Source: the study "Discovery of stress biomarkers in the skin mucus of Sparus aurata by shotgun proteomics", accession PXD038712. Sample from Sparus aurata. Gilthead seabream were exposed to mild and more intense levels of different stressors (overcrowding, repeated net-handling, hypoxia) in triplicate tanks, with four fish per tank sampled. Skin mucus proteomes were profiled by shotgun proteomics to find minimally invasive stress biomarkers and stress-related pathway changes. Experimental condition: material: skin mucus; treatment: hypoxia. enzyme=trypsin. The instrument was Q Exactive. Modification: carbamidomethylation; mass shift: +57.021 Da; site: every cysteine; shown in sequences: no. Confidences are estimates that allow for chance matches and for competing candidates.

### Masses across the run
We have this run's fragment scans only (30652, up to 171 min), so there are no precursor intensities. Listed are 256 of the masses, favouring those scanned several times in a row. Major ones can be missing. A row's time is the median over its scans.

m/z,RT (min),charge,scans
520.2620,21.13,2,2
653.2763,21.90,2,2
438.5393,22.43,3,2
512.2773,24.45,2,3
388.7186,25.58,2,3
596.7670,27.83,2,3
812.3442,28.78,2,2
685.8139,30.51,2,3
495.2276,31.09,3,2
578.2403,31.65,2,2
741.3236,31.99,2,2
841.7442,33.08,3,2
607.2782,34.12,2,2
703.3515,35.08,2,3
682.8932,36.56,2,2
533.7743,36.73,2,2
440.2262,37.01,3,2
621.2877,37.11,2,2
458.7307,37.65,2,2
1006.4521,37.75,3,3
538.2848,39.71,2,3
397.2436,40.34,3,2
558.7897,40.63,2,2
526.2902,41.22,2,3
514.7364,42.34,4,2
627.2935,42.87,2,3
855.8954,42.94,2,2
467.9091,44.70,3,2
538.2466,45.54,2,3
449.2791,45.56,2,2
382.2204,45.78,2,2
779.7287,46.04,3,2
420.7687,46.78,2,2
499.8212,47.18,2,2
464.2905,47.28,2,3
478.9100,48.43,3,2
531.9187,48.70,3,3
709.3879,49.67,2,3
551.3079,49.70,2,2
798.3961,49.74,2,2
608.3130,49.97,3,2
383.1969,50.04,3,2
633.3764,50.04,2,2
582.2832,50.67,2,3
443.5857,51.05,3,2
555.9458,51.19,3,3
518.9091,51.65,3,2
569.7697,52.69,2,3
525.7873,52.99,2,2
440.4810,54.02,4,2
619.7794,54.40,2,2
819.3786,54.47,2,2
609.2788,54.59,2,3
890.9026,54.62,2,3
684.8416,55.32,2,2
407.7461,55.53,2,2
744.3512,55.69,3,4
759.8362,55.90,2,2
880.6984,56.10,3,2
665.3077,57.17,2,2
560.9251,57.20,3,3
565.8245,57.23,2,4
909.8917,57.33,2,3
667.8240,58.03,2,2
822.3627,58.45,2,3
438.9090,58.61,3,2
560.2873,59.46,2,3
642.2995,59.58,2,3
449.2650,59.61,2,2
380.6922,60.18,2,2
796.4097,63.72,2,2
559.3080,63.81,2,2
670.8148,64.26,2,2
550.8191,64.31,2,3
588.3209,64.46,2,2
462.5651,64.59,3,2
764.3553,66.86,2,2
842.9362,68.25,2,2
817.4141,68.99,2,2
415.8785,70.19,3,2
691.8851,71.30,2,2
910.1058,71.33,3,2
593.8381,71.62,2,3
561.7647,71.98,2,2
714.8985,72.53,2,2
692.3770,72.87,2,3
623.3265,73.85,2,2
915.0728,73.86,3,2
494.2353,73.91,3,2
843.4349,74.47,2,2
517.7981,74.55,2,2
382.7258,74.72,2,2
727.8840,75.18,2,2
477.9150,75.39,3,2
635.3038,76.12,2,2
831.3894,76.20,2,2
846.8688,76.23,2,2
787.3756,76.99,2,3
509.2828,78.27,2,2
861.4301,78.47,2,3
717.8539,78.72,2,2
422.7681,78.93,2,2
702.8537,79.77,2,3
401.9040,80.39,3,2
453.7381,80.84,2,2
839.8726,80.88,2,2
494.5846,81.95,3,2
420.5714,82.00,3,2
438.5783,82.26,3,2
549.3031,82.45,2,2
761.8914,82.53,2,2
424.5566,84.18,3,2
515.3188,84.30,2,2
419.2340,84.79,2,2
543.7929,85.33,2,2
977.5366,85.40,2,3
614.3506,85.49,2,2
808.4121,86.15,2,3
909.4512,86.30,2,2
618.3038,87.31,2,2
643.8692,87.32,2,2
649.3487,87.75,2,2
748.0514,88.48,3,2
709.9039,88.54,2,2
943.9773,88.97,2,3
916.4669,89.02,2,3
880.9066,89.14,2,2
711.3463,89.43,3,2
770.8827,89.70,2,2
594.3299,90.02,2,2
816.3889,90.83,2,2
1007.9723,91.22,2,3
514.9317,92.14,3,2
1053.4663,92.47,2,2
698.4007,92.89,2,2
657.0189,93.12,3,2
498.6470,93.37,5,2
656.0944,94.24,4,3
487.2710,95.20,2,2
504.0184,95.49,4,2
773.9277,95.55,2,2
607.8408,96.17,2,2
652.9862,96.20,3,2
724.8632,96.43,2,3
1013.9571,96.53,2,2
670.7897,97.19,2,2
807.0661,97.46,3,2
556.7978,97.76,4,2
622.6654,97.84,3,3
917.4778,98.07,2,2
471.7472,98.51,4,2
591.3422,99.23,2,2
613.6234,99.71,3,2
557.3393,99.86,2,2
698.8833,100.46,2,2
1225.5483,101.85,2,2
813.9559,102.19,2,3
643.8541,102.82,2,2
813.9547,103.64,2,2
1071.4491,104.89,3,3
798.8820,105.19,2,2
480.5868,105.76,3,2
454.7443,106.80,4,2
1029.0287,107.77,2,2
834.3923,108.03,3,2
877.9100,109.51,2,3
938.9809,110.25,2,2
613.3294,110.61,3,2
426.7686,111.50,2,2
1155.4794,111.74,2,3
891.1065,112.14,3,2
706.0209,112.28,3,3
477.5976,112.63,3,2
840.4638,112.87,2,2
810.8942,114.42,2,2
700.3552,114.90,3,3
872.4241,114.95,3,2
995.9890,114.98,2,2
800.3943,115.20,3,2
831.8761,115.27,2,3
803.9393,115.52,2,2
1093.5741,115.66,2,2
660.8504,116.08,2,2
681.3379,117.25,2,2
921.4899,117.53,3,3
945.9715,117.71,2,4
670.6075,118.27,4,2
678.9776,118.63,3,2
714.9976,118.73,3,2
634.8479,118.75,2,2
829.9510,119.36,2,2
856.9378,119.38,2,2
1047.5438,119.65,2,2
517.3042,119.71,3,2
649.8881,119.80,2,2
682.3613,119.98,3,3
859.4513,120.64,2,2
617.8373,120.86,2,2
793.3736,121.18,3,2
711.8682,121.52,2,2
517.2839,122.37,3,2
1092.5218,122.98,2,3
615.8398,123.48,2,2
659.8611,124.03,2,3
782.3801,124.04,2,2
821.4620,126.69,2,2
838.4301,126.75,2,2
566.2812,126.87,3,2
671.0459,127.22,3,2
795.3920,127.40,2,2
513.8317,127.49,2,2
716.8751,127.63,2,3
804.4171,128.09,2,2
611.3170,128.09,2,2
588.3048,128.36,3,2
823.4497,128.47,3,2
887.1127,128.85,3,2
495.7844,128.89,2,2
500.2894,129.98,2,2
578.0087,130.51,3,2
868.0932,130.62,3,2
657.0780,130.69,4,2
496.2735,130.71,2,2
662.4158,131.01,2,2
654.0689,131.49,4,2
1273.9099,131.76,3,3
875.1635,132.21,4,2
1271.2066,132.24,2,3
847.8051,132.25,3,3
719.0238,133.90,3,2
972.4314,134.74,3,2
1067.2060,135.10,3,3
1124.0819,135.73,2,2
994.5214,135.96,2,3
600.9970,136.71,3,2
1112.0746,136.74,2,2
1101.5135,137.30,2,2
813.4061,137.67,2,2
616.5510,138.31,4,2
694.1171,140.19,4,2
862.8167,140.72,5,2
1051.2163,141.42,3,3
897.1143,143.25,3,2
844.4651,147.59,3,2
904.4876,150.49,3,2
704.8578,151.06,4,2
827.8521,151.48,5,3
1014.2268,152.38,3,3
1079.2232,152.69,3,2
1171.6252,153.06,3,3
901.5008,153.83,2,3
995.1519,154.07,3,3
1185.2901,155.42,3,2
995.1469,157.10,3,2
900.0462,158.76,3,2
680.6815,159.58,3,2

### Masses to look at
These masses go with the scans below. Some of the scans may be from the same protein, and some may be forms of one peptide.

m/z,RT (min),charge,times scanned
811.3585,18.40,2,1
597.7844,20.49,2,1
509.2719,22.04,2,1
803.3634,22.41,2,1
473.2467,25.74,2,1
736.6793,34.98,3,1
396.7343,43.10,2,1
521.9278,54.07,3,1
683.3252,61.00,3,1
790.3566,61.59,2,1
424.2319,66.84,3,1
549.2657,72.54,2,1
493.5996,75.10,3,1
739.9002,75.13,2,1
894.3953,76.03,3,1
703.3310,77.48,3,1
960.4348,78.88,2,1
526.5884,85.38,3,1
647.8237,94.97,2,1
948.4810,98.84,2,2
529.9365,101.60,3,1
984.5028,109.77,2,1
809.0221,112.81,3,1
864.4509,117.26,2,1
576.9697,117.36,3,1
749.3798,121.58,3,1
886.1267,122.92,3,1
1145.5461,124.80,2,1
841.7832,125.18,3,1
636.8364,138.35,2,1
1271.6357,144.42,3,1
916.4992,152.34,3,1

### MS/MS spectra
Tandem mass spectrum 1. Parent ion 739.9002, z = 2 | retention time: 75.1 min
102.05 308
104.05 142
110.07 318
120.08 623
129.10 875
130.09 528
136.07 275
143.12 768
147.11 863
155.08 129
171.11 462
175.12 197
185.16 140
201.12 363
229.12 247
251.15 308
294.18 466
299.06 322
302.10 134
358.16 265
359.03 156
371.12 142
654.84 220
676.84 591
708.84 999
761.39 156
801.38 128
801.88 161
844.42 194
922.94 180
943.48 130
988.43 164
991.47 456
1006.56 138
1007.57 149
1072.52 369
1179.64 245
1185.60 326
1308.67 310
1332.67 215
Rank 1: AVESSALREELFK (probable)
Fragment ions:
- 102.05: imm(E)
- 120.08: imm(F)
- 129.10: y1-H2O
- 130.09: y1-NH3
- 143.12: a2
- 147.11: y1
- 171.11: b2
- 201.12: internal VE-CO
- 229.12: internal VE
- 294.18: y2
- 654.84: y11++
- 943.48: b9
- 1072.52: b10
- 1179.64: y10
- 1185.60: b11
- 1308.67: y11
- 1332.67: b12

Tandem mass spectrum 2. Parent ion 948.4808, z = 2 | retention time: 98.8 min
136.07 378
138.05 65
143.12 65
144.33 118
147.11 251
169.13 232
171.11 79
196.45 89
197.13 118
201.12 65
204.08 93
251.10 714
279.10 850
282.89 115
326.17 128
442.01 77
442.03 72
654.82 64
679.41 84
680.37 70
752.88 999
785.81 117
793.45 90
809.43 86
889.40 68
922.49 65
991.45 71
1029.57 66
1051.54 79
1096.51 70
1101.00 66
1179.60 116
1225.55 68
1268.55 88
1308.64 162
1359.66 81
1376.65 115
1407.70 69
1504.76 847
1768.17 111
Rank 1: DYIPVEQEELRDYVK (probable)
Fragment ions:
- 136.07: imm(Y)
- 147.11: y1
- 169.13: internal PV-CO
- 197.13: internal PV
- 251.10: a2
- 279.10: b2
- 326.17: internal PVE
- 654.82: y10++
- 680.37: y5
- 752.88: y12++
- 793.45: y6
- 809.43: y13++
- 922.49: y7
- 1051.54: y8
- 1179.60: y9
- 1308.64: y10
- 1407.70: y11
- 1504.76: y12

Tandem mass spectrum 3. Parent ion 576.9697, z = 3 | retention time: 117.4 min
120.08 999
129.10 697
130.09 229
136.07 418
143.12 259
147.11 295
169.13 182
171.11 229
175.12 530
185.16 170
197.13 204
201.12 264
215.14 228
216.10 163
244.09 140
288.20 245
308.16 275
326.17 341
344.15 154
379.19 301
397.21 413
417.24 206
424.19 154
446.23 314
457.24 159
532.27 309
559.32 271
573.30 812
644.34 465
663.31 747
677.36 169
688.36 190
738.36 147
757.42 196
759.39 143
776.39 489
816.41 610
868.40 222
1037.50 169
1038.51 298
Rank 1: SQQLVDQLGAELAAER picked at isotope +1 (secure)
Fragment ions:
- 175.12: y1
- 216.10: b2
- 344.15: b3
- 446.23: y4
- 457.24: b4
- 559.32: y5
- 688.36: y6
- 759.39: y7
- 816.41: y8

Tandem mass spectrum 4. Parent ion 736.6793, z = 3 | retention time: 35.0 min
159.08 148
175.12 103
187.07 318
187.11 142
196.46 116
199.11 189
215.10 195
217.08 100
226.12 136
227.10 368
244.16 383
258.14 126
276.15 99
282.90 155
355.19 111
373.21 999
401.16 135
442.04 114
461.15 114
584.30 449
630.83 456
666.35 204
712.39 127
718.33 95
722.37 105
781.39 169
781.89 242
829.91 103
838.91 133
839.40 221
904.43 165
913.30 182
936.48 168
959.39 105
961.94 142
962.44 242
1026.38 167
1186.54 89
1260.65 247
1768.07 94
Rank 1: ADVDMDTEAPQVSHKPGGEPK (secure)
Fragment ions:
- 159.08: a2
- 187.07: b2
- 187.11: y3++
- 199.11: internal EP-CO
- 215.10: internal DV
- 217.08: internal DT
- 226.12: internal PQ
- 227.10: internal EP
- 244.16: y2
- 258.14: a3
- 355.19: y3-H2O
- 373.21: y3
- 401.16: b4
- 584.30: y6
- 630.83: y12++
- 666.35: y13++
- 712.39: y7
- 722.37: y14-NH3++
- 781.39: y15++
- 781.89: y15++ iso1
- 829.91: y16-H2O++
- 838.91: y16++
- 839.40: y16++ iso1
- 904.43: y17++
- 936.48: y9
- 961.94: y18++
- 962.44: y18++ iso1
- 1260.65: y12

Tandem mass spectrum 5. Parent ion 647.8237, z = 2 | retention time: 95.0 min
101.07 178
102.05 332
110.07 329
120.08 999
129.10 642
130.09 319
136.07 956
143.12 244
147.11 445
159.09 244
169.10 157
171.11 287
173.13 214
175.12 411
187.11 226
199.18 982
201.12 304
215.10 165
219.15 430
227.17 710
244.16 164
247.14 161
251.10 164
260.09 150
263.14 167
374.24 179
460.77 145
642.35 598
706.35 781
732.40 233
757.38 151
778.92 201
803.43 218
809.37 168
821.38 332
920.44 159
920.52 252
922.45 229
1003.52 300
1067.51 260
Rank 1: VDYNAANWLTK (probable)
Fragment ions:
- 129.10: y1-H2O
- 130.09: y1-NH3
- 136.07: imm(Y)
- 147.11: y1
- 159.09: imm(W)
- 187.11: a2
- 215.10: b2
- 732.40: y6
- 803.43: y7

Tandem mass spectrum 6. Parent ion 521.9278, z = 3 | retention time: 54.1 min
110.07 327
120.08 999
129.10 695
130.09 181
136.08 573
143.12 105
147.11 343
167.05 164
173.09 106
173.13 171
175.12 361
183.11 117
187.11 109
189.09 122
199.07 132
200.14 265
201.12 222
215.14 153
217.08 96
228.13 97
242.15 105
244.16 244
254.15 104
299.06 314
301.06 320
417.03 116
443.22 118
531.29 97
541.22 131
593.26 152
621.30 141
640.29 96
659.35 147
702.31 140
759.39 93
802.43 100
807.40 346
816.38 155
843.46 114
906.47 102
Rank 1: QDLSDVVSVCEGKK (probable)
Fragment ions:
- 129.10: y1-H2O
- 130.09: y1-NH3
- 147.11: y1
- 541.22: b5-H2O
- 621.30: y5
- 640.29: b6-H2O
- 807.40: y7
- 906.47: y8

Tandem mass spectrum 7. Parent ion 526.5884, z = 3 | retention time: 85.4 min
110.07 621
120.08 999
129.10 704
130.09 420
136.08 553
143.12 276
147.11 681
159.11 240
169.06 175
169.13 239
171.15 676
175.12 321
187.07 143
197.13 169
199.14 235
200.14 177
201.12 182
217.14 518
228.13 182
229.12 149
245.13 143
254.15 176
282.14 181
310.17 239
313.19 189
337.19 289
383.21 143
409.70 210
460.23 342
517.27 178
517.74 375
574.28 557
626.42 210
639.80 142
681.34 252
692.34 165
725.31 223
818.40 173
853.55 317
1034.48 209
Rank 1: EGLMLDTHEELYK (secure)
Fragment ions:
- 110.07: imm(H)
- 129.10: y1-H2O
- 130.09: y1-NH3
- 136.08: imm(Y)
- 147.11: y1
- 169.06: b2-H2O
- 187.07: b2
- 201.12: internal LD-CO
- 217.14: internal LM-CO
- 229.12: internal LD
- 245.13: internal LM
- 282.14: b3-H2O
- 310.17: y2
- 409.70: y6++
- 460.23: y7++
- 517.74: y8++
- 574.28: y9++
- 639.80: y10++
- 681.34: y5
- 818.40: y6
- 1034.48: y8

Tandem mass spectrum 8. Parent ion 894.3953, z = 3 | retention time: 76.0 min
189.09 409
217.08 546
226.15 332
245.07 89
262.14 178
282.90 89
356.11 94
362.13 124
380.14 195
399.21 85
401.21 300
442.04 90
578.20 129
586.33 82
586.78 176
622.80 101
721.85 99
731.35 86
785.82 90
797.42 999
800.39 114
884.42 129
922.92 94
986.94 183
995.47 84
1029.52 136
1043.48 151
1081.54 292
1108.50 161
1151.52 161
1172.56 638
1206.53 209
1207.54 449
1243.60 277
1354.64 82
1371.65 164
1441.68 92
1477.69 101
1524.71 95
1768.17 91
Rank 1: SEYSEIEEDEVQAPYDPNGKPER (probable)
Fragment ions:
- 189.09: a2
- 217.08: b2
- 226.15: internal KP
- 245.07: internal ED
- 362.13: b3-H2O
- 380.14: b3
- 399.21: y7++
- 401.21: y3
- 578.20: b5-H2O
- 586.33: y5
- 586.78: y10++
- 797.42: y7
- 800.39: y14++
- 986.94: y17++
- 1043.48: y18++
- 1151.52: y20++
- 1172.56: y10
- 1243.60: y11
- 1354.64: y12-NH3
- 1371.65: y12

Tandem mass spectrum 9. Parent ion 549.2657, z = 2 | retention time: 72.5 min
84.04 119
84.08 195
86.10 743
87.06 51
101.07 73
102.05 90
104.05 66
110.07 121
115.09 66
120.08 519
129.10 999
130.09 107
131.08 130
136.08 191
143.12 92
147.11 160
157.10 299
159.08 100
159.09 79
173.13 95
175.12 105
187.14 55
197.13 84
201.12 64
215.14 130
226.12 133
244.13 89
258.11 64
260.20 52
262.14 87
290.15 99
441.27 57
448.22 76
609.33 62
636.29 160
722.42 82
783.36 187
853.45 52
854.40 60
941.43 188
Rank 1: GVSAFSTWDK (secure)
Fragment ions:
- 84.08: imm(K-NH3)
- 120.08: imm(F)
- 129.10: a2
- 130.09: y1-NH3
- 131.08: internal SA-CO
- 147.11: y1
- 157.10: b2
- 159.08: internal SA
- 159.09: imm(W)
- 226.12: b3-H2O
- 244.13: b3
- 262.14: y2
- 448.22: y3
- 636.29: y5
- 783.36: y6
- 854.40: y7
- 941.43: y8

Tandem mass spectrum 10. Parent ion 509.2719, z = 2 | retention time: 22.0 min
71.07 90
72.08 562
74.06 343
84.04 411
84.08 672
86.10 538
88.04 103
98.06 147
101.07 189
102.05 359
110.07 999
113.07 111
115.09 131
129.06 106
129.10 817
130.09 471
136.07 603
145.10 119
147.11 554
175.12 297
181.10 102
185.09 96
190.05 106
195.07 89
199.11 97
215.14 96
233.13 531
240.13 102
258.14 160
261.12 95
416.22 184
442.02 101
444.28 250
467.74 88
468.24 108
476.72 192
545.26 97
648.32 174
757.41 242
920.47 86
Rank 1: PYANQPTVK (secure)
Fragment ions:
- 72.08: imm(V)
- 74.06: imm(T)
- 84.04: imm(Q-NH3)
- 84.08: imm(K-NH3)
- 101.07: imm(Q)
- 129.10: y1-H2O
- 130.09: y1-NH3
- 136.07: imm(Y)
- 147.11: y1
- 233.13: a2
- 261.12: b2
- 444.28: y4
- 757.41: y7
- 920.47: y8

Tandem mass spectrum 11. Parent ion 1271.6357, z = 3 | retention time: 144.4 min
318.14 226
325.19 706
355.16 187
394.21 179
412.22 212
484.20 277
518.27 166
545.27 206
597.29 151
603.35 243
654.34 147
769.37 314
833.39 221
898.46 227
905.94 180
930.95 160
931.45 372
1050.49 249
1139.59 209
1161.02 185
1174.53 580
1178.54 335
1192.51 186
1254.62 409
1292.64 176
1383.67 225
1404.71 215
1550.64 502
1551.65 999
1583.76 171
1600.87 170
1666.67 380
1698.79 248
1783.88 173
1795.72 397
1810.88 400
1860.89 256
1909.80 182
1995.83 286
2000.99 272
Rank 1: LERGEVVDENEIAENLPEQEILIQSVCETMVPK picked at isotope +2 (uncertain)
Fragment ions:
- 898.46: b8
- 905.94: b16++
- 1050.49: y9
- 1178.54: y10
- 1383.67: b12
- 1404.71: y12
- 1583.76: b14
- 1810.88: b16
- 2000.99: y17

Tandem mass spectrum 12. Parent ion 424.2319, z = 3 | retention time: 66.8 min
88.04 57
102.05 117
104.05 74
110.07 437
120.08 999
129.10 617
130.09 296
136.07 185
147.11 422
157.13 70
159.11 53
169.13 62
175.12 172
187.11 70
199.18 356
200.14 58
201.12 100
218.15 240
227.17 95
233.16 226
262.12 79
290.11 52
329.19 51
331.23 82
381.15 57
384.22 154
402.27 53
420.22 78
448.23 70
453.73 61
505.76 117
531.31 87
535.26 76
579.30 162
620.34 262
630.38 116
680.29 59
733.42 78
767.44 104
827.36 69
Rank 1: LFNEHVEALAK (secure)
Fragment ions:
- 102.05: imm(E)
- 110.07: imm(H)
- 120.08: imm(F)
- 129.10: y1-H2O
- 130.09: y1-NH3
- 147.11: y1
- 200.14: y2-H2O
- 201.12: y2-NH3
- 218.15: y2
- 233.16: a2
- 262.12: internal FN
- 331.23: y3
- 381.15: internal NEH
- 384.22: y7++
- 402.27: y4
- 505.76: y9++
- 531.31: y5
- 579.30: y10++
- 630.38: y6
- 767.44: y7

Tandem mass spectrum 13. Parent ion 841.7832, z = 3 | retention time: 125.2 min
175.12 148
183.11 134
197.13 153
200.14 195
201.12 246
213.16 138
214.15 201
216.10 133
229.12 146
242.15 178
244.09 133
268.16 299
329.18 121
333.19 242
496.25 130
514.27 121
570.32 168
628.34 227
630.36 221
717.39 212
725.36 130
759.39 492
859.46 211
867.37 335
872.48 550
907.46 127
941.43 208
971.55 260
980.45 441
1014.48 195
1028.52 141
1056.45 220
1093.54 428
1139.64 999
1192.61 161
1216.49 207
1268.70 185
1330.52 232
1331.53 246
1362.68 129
Rank 1: QLSVKEDLDQVEPAVIEAQNAVK (probable)
Fragment ions:
- 214.15: a2
- 242.15: b2
- 268.16: internal PAV
- 329.18: b3
- 570.32: y11++
- 630.36: y6
- 759.39: y7
- 872.48: y8
- 971.55: y9
- 1028.52: b9
- 1139.64: y11
Looks chimeric with: WGSDGHGAVLLVNCDSEQTYWK/3 at m/z 841.38, with y2 333.19, y3 496.25, y5 725.36, b9 867.37, y7 941.43, b10 980.45, b11 1093.54, b12 1192.61, y9 1216.49

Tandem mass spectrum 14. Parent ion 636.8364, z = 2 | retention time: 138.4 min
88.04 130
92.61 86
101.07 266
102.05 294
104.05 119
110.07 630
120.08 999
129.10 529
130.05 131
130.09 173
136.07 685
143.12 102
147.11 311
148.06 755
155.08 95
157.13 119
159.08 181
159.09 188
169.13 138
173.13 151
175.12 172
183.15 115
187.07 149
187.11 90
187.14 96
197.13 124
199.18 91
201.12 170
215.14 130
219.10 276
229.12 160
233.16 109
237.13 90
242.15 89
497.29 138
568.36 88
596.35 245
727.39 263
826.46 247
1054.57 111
Rank 1: LFVHVMVLDAE (secure)
Fragment ions:
- 88.04: imm(D)
- 102.05: imm(E)
- 104.05: imm(M)
- 110.07: imm(H)
- 120.08: imm(F)
- 130.05: y1-H2O
- 148.06: y1
- 159.08: internal DA-CO
- 187.07: internal DA
- 201.12: internal LD-CO
- 219.10: y2
- 229.12: internal LD
- 233.16: a2
- 237.13: internal VH
- 497.29: b4
- 568.36: a5
- 596.35: b5
- 727.39: b6
- 826.46: b7
- 1054.57: b9

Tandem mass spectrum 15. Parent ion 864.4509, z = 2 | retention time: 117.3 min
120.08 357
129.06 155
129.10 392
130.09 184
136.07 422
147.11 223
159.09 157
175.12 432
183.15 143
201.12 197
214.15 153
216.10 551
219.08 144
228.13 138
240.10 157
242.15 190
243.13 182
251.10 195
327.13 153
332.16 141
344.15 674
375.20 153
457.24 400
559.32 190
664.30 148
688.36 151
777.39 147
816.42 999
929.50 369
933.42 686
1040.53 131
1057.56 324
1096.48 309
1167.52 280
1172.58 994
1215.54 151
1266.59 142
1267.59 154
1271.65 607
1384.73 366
Rank 1: SQQLVDQLGAELAAER (secure)
Fragment ions:
- 129.06: internal GA
- 175.12: y1
- 214.15: internal QL-CO
- 216.10: b2
- 242.15: internal QL
- 243.13: internal EL
- 327.13: b3-NH3
- 344.15: b3
- 375.20: y3
- 457.24: b4
- 559.32: y5
- 688.36: y6
- 816.42: y8
- 929.50: y9
- 1040.53: b10
- 1057.56: y10
- 1172.58: y11
- 1271.65: y12
- 1384.73: y13
Looks chimeric with: SMLEVAYPMENGMVR/2 at m/z 863.90, with b2 219.08, b3 332.16, y8 933.42, y9 1096.48, y10 1167.52, y11 1266.59

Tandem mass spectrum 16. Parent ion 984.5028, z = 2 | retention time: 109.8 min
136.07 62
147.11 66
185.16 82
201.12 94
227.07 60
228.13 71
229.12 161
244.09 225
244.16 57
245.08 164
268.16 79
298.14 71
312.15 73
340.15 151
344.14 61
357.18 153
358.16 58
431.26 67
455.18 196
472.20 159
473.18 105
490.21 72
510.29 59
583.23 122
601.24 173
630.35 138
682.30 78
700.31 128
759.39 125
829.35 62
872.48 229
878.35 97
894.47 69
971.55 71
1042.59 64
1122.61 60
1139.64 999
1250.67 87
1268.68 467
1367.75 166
Relative to scan 13, the neutral mass is about 555.34 Da lighter. The peaks in common include scan 13's y6, y7, y8, y9 and y11. Shifted by that mass: scan 13's b9 to 473.18 (b4 here).
Rank 1: EDLDQVEPAVIEAQNAVK (secure)
Fragment ions:
- 147.11: y1
- 201.12: internal DL-CO
- 227.07: b2-H2O
- 228.13: internal QV
- 229.12: internal DL
- 244.09: internal DQ
- 245.08: b2
- 268.16: internal PAV
- 298.14: internal EPA
- 340.15: b3-H2O
- 344.14: internal DLD
- 357.18: internal LDQ
- 358.16: b3
- 431.26: y4
- 455.18: b4-H2O
- 472.20: internal DLDQ
- 473.18: b4
- 510.29: internal PAVIE
- 583.23: b5-H2O
- 601.24: b5
- 630.35: y6
- 682.30: b6-H2O
- 700.31: b6
- 759.39: y7
- 829.35: b7
- 872.48: y8
- 971.55: y9
- 1042.59: y10
- 1122.61: y11-NH3
- 1139.64: y11
- 1250.67: y12-H2O
- 1268.68: y12
- 1367.75: y13

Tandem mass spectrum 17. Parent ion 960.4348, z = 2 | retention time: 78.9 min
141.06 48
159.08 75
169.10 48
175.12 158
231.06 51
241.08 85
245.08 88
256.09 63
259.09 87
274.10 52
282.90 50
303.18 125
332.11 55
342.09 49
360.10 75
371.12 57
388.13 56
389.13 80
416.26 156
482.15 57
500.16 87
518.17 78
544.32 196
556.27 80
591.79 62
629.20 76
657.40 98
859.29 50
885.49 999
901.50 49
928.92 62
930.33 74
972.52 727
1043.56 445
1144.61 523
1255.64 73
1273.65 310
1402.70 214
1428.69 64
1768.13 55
Rank 1: GTDDEEETASPMLQIQR (secure)
Fragment ions:
- 141.06: b2-H2O
- 159.08: b2
- 175.12: y1
- 231.06: internal DD
- 241.08: internal EE-H2O
- 245.08: internal DE
- 256.09: b3-H2O
- 259.09: internal EE
- 274.10: b3
- 303.18: y2
- 332.11: internal TDD
- 342.09: internal DDE-H2O
- 360.10: internal DDE
- 371.12: b4-H2O
- 388.13: internal EEE
- 389.13: b4
- 416.26: y3
- 500.16: b5-H2O
- 518.17: b5
- 544.32: y4
- 629.20: b6-H2O
- 657.40: y5
- 859.29: b8-H2O
- 885.49: y7
- 930.33: b9-H2O
- 972.52: y8
- 1043.56: y9
- 1144.61: y10
- 1255.64: y11-H2O
- 1273.65: y11
- 1402.70: y12

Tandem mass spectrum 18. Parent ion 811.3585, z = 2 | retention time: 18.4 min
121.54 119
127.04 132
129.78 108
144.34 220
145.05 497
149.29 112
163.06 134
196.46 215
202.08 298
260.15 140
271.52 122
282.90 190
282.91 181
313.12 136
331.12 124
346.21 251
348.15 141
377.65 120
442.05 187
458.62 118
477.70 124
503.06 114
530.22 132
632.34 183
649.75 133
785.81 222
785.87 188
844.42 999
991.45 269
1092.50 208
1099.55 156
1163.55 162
Rank 1: NSEQATM(ox)PDNTAAQK (secure)
Fragment ions:
- 202.08: b2
- 313.12: b3-H2O
- 331.12: b3
- 346.21: y3
- 530.22: b5
- 632.34: y6
- 844.42: y8
- 991.45: y9
- 1092.50: y10
- 1099.55: y11-CH4SO

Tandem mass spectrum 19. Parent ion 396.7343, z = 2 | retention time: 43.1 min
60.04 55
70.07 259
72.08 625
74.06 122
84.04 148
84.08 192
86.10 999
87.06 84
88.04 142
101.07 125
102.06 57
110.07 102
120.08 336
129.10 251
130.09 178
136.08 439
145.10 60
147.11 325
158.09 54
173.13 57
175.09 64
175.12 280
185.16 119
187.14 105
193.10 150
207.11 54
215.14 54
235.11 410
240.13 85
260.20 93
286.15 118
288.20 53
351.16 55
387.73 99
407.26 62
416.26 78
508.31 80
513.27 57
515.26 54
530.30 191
Rank 1: QGVTFIK (secure)
Fragment ions:
- 72.08: imm(V)
- 74.06: imm(T)
- 84.04: imm(Q-NH3)
- 84.08: imm(K-NH3)
- 86.10: imm(L/I)
- 101.07: a1
- 120.08: imm(F)
- 129.10: y1-H2O
- 130.09: y1-NH3
- 147.11: y1
- 158.09: a2
- 260.20: y2
- 387.73: prec-H2O++
- 407.26: y3
- 508.31: y4
- 515.26: b5-H2O

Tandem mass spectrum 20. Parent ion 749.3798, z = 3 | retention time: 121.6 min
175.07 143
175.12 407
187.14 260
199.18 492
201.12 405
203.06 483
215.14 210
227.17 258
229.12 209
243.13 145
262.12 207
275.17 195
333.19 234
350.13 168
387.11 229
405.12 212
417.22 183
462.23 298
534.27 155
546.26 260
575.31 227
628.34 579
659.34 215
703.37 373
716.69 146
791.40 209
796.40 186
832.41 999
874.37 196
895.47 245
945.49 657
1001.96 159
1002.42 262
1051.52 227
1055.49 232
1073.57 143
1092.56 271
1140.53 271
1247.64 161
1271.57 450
Rank 1: VKQDFFDLLSEQHIEGGQR (probable)
Fragment ions:
- 175.12: y1
- 417.22: y4
- 546.26: y5
- 659.34: y6
- 796.40: y7
- 1140.53: y10

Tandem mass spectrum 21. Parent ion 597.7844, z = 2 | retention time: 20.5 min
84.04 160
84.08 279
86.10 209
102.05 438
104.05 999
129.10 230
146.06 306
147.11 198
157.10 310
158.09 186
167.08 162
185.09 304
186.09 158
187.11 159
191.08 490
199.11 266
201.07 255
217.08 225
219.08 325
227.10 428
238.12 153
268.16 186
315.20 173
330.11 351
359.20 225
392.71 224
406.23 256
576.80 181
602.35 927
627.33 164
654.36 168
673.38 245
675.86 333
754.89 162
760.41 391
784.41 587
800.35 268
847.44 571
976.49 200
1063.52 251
Rank 1: MSESSAPVASTK (secure)
Fragment ions:
- 84.04: imm(E-H2O)
- 84.08: imm(K-NH3)
- 102.05: imm(E)
- 104.05: imm(M)
- 129.10: y1-H2O
- 147.11: y1
- 191.08: a2
- 201.07: b2-H2O
- 217.08: internal SE
- 219.08: b2
- 268.16: internal APV
- 330.11: b3-H2O
- 406.23: y4
- 602.35: y6
- 673.38: y7
- 760.41: y8
- 847.44: y9
- 976.49: y10
- 1063.52: y11

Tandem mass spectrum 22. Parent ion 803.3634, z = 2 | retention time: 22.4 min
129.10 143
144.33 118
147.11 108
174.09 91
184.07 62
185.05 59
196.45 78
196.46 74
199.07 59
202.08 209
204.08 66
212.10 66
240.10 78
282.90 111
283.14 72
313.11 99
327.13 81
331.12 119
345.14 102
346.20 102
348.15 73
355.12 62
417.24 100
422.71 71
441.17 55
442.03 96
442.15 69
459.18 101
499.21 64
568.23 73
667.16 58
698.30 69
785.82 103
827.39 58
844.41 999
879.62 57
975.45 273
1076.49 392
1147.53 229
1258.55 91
Against scan 18, the neutral mass is about 15.99 Da lighter. Recurring here: scan 18's b2, b3, y3 and y8. Shifted by that mass: scan 18's y9 to 975.45, y10 to 1076.49.
Rank 1: NSEQATMPDNTAAQK (secure)
Fragment ions:
- 129.10: y1-H2O
- 147.11: y1
- 174.09: a2
- 184.07: b2-H2O
- 185.05: b2-NH3
- 202.08: b2
- 313.11: b3-H2O
- 327.13: internal PDN
- 331.12: b3
- 345.14: internal SEQ
- 346.20: y3
- 417.24: y4
- 422.71: y8++
- 441.17: b4-H2O
- 442.15: b4-NH3
- 459.18: b4
- 499.21: internal PDNTA
- 827.39: y8-NH3
- 844.41: y8
- 975.45: y9
- 1076.49: y10
- 1147.53: y11
- 1258.55: y12-NH3

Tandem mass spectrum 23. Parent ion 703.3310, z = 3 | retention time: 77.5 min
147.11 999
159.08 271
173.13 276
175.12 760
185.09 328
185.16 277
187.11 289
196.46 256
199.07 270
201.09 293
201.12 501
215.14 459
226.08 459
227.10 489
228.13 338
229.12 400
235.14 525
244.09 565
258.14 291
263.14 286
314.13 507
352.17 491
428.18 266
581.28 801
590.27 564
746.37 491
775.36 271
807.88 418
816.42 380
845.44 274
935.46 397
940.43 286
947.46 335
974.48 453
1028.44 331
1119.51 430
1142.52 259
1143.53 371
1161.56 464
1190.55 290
Rank 1: not identified

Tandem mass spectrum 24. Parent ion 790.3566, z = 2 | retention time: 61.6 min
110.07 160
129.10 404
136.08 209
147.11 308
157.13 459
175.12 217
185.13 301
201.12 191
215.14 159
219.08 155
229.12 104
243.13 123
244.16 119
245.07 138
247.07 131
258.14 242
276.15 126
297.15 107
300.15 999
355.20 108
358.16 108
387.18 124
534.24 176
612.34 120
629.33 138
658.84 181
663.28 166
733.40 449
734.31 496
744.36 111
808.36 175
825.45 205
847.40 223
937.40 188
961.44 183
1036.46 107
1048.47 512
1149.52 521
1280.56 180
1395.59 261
Rank 1: LADMTSNLAEEEEK (probable)
Fragment ions:
- 129.10: y1-H2O
- 147.11: y1
- 157.13: a2
- 185.13: b2
- 219.08: internal DM-CO
- 247.07: internal DM
- 258.14: y2-H2O
- 276.15: y2
- 300.15: b3
- 387.18: y3-H2O
- 534.24: y4
- 663.28: y5
- 734.31: y6
- 847.40: y7
- 961.44: y8
- 1048.47: y9
- 1149.52: y10
- 1280.56: y11
- 1395.59: y12

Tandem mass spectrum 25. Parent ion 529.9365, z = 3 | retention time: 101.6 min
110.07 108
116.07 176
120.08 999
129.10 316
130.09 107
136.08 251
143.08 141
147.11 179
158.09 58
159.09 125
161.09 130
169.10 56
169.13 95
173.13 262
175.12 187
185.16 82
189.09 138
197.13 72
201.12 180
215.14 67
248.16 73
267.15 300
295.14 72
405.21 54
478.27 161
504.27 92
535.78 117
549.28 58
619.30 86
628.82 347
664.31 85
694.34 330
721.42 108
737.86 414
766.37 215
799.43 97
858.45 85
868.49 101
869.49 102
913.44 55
Rank 1: LSMWDRPEELVGR (secure)
Fragment ions:
- 158.09: y1-NH3
- 159.09: imm(W)
- 173.13: a2
- 175.12: y1
- 201.12: b2
- 478.27: y8++
- 535.78: y9++
- 628.82: y10++
- 694.34: y11++
- 737.86: y12++
- 799.43: y7
Looks chimeric with: FFFDVGSNK/2 at m/z 530.76, with y1 147.11, b2 295.14, y4 405.21, y5 504.27, y6 619.30, y7 766.37, y8 913.44

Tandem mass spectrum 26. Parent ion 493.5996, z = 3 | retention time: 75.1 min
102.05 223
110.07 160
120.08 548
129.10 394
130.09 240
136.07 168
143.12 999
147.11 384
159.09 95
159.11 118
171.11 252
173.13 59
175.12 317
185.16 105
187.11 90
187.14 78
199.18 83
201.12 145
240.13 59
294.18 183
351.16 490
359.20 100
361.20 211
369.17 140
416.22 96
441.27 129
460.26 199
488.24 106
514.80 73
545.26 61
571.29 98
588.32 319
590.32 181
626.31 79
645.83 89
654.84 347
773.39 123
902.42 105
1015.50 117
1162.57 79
Same neutral mass as scan 1, in a different charge state and at about the same time. Recurring here: that scan's b2, y1, y2 and y11++.
Rank 1: AVESSALREELFK (probable)
Fragment ions:
- 102.05: imm(E)
- 120.08: imm(F)
- 129.10: y1-H2O
- 130.09: y1-NH3
- 143.12: a2
- 147.11: y1
- 171.11: b2
- 294.18: y2
- 369.17: b4-H2O
- 590.32: y10++
- 645.83: y11-H2O++
- 654.84: y11++

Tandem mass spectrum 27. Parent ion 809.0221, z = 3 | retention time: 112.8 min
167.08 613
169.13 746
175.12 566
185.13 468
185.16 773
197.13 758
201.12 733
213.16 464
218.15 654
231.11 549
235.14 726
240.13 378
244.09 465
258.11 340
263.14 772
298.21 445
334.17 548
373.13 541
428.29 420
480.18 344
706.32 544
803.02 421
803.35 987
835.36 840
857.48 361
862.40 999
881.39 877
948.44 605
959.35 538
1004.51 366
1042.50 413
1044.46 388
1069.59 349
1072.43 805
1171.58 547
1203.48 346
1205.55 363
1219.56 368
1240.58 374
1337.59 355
Rank 1: QMEDDRNSLMEQLEEETEAK (probable)
Fragment ions:
- 201.12: y2-NH3
- 218.15: y2
- 480.18: b8-NH3++
- 706.32: y6
- 803.02: prec-H2O+++
- 803.35: prec-NH3+++
- 835.36: y7
- 948.44: y8
- 959.35: b8-NH3
- 1072.43: b9-NH3
- 1203.48: b10-NH3
- 1205.55: y10

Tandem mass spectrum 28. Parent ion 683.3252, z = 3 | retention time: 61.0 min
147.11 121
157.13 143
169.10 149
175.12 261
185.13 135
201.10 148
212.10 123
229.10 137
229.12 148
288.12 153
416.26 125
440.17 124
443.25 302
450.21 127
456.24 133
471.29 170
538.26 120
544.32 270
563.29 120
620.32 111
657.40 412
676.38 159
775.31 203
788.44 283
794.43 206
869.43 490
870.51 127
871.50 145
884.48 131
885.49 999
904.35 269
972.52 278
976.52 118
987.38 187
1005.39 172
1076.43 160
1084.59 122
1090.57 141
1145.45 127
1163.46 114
Against scan 17, the neutral mass is about 128.10 Da heavier. The peaks in common include that scan's y1, y3, y4, y5, y7 and y8.
Rank 1: KGTDDEEETASPMLQIQR (secure)
Fragment ions:
- 169.10: b2-NH3
- 175.12: y1
- 201.10: internal PM-CO
- 229.10: internal PM
- 416.26: y3
- 443.25: y7++
- 544.32: y4
- 657.40: y5
- 775.31: b7
- 788.44: y6
- 885.49: y7
- 904.35: b8
- 972.52: y8
- 987.38: b9-H2O
- 1005.39: b9
- 1076.43: b10
- 1145.45: b11-H2O
- 1163.46: b11

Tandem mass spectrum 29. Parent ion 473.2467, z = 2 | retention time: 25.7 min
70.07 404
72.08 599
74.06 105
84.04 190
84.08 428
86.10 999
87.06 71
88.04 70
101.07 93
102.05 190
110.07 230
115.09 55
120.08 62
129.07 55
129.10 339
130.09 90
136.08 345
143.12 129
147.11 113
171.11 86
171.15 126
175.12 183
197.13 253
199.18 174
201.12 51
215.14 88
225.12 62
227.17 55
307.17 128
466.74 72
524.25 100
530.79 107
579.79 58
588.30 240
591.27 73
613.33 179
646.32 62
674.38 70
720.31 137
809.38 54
Rank 1: SPSVELEGK (uncertain)
Fragment ions:
- 70.07: imm(P)
- 72.08: imm(V)
- 84.04: imm(E-H2O)
- 84.08: imm(K-NH3)
- 86.10: imm(L/I)
- 102.05: imm(E)
- 129.10: y1-H2O
- 130.09: y1-NH3
- 147.11: y1
- 613.33: b6
- 674.38: y6

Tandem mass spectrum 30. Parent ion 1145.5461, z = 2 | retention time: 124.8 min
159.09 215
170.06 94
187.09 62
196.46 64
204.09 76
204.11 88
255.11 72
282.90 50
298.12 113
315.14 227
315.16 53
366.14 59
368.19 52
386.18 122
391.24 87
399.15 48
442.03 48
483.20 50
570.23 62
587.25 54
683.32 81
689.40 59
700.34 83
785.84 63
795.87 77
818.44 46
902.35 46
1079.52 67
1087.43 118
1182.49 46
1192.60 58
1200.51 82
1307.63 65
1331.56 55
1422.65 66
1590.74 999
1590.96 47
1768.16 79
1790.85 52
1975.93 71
Rank 1: WQANSLPADDLCTENAIMLK (secure)
Fragment ions:
- 159.09: imm(W)
- 298.12: b2-NH3
- 315.14: b2
- 315.16: internal NSL
- 386.18: b3
- 391.24: y3
- 399.15: internal PADD
- 483.20: b4-NH3
- 570.23: b5-NH3
- 587.25: b5
- 683.32: b6-NH3
- 689.40: y6
- 700.34: b6
- 795.87: y14++
- 818.44: y7
- 1079.52: y9
- 1192.60: y10
- 1307.63: y11
- 1422.65: y12
- 1590.74: y14
- 1790.85: y16
- 1975.93: y18

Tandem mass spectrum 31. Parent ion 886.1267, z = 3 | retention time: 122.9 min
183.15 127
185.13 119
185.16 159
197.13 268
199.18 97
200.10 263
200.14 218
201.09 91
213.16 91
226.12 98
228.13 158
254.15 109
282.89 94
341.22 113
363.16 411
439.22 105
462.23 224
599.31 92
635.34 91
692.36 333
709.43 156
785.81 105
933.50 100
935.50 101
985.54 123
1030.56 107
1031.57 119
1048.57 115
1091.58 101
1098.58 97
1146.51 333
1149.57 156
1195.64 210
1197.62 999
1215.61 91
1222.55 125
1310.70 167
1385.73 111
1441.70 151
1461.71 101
Rank 1: NIIIQHESIFPSQSELQGPVYEK (probable)
Fragment ions:
- 200.14: a2
- 228.13: b2
- 254.15: internal GPV
- 341.22: b3
- 439.22: y3
- 635.34: y5
- 692.36: y6
- 933.50: y8
- 935.50: b8
- 1030.56: b9-H2O
- 1031.57: b9-H2O iso1
- 1048.57: b9
- 1149.57: y10
- 1195.64: b10
- 1461.71: y13

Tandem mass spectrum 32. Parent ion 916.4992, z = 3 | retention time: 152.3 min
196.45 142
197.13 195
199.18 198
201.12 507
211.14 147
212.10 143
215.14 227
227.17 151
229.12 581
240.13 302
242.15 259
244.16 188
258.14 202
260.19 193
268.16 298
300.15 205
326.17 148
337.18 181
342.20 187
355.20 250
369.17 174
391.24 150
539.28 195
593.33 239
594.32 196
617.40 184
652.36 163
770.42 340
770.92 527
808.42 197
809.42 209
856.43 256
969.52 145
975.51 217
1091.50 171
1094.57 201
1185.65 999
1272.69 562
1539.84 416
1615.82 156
Rank 1: DLIQSIEGLPAAPGLSPLDQDLLMLK (probable)
Fragment ions:
- 199.18: internal LI-CO
- 201.12: a2
- 211.14: internal LP
- 227.17: internal LI
- 229.12: b2
- 240.13: internal PAA
- 242.15: internal IQ
- 258.14: internal GLS
- 260.19: y2
- 268.16: internal GLP
- 300.15: internal IEG
- 326.17: internal PLD
- 337.18: internal PAAP
- 342.20: b3
- 355.20: internal PGLS
- 391.24: y3
- 539.28: b5-H2O
- 593.33: y10++
- 617.40: y5
- 652.36: b6-H2O
- 770.42: y14++
- 770.92: y14++ iso1
- 856.43: b8
- 969.52: b9
- 975.51: y8
- 1185.65: y10
- 1272.69: y11
- 1539.84: y14

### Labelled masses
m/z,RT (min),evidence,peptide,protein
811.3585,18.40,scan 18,NSEQATM(ox)PDNTAAQK,"Myosin, heavy chain 11b, smooth muscle (A0A671X4D1)"
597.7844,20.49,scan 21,MSESSAPVASTK,"Myosin, heavy chain 11b, smooth muscle (A0A671X4D1)"
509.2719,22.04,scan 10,PYANQPTVK,POLR2C
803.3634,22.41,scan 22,NSEQATMPDNTAAQK,"Myosin, heavy chain 11b, smooth muscle (A0A671X4D1)"
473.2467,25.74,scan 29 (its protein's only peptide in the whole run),SPSVELEGK (uncertain),"hivep2b, if the peptide is right (rests on one peptide)"
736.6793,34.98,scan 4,ADVDMDTEAPQVSHKPGGEPK,DYNC1H1
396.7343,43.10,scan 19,QGVTFIK,GLO1
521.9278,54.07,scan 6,QDLSDVVSVCEGKK,DYNC1H1
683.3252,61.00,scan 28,KGTDDEEETASPMLQIQR,DYNC1H1
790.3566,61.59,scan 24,LADMTSNLAEEEEK,"Myosin, heavy chain 11b, smooth muscle (A0A671X4D1)"
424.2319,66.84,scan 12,LFNEHVEALAK,TCERG1
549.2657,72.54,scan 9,GVSAFSTWDK,TCERG1
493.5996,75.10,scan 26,AVESSALREELFK,TCERG1
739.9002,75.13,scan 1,AVESSALREELFK,TCERG1
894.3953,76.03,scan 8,SEYSEIEEDEVQAPYDPNGKPER,POLR2C
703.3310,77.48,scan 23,unlabelled,-
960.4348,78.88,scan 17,GTDDEEETASPMLQIQR,DYNC1H1
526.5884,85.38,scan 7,EGLMLDTHEELYK,DYNC1H1
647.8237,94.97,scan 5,VDYNAANWLTK,"Myosin, heavy chain 11b, smooth muscle (A0A671X4D1)"
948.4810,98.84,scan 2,DYIPVEQEELRDYVK,DYNC1H1
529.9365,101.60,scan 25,LSMWDRPEELVGR,TCERG1
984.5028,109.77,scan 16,EDLDQVEPAVIEAQNAVK,DYNC1H1
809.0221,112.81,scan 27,QMEDDRNSLMEQLEEETEAK,"Myosin, heavy chain 11b, smooth muscle (A0A671X4D1)"
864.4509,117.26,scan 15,SQQLVDQLGAELAAER,"Myosin, heavy chain 11b, smooth muscle (A0A671X4D1)"
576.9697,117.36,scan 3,SQQLVDQLGAELAAER picked at isotope +1,"Myosin, heavy chain 11b, smooth muscle (A0A671X4D1)"
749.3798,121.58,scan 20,VKQDFFDLLSEQHIEGGQR,TCERG1
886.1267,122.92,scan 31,NIIIQHESIFPSQSELQGPVYEK,ARHGAP4
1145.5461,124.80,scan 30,WQANSLPADDLCTENAIMLK,DYNC1H1
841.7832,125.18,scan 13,QLSVKEDLDQVEPAVIEAQNAVK,DYNC1H1
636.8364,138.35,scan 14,LFVHVMVLDAE,PLCD1
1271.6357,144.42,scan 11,LERGEVVDENEIAENLPEQEILIQSVCETMVPK picked at isotope +2 (uncertain),"DYNC1H1, if the peptide is right"
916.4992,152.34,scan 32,DLIQSIEGLPAAPGLSPLDQDLLMLK,OSBPL11

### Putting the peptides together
- Scans 1, 9, 12, 20, 25 and 26: 5 peptides of Transcription elongation regulator 1 (TCERG1, A0A671VM59). These scans cover residues 404-416, 520-529, 641-659, 675-687 and 791-801 of its 944 residues.
- Scans 2, 4, 6, 7, 13, 16, 17, 28 and 30: 9 peptides of Cytoplasmic dynein 1 heavy chain 1 (DYNC1H1, A0A671V6I0). These scans cover residues 932-952, 2396-2413, 2876-2890, 3036-3048, 3271-3293, 3558-3577 and 4424-4437 of its 4640 residues. Scan 11 may belong here too.
- Scans 3, 5, 15, 18, 21, 22, 24 and 27: 6 peptides of Myosin, heavy chain 11b, smooth muscle (LOC115575914, A0A671X4D1). These scans cover residues 362-376, 580-590, 630-641, 1005-1018, 1337-1356 and 1759-1774 of its 1997 residues.
- Scans 8 and 10: 2 peptides of DNA-directed RNA polymerase II subunit RPB3 (POLR2C, A0A671WLV4). These scans cover residues 2-10 and 206-228 of its 275 residues.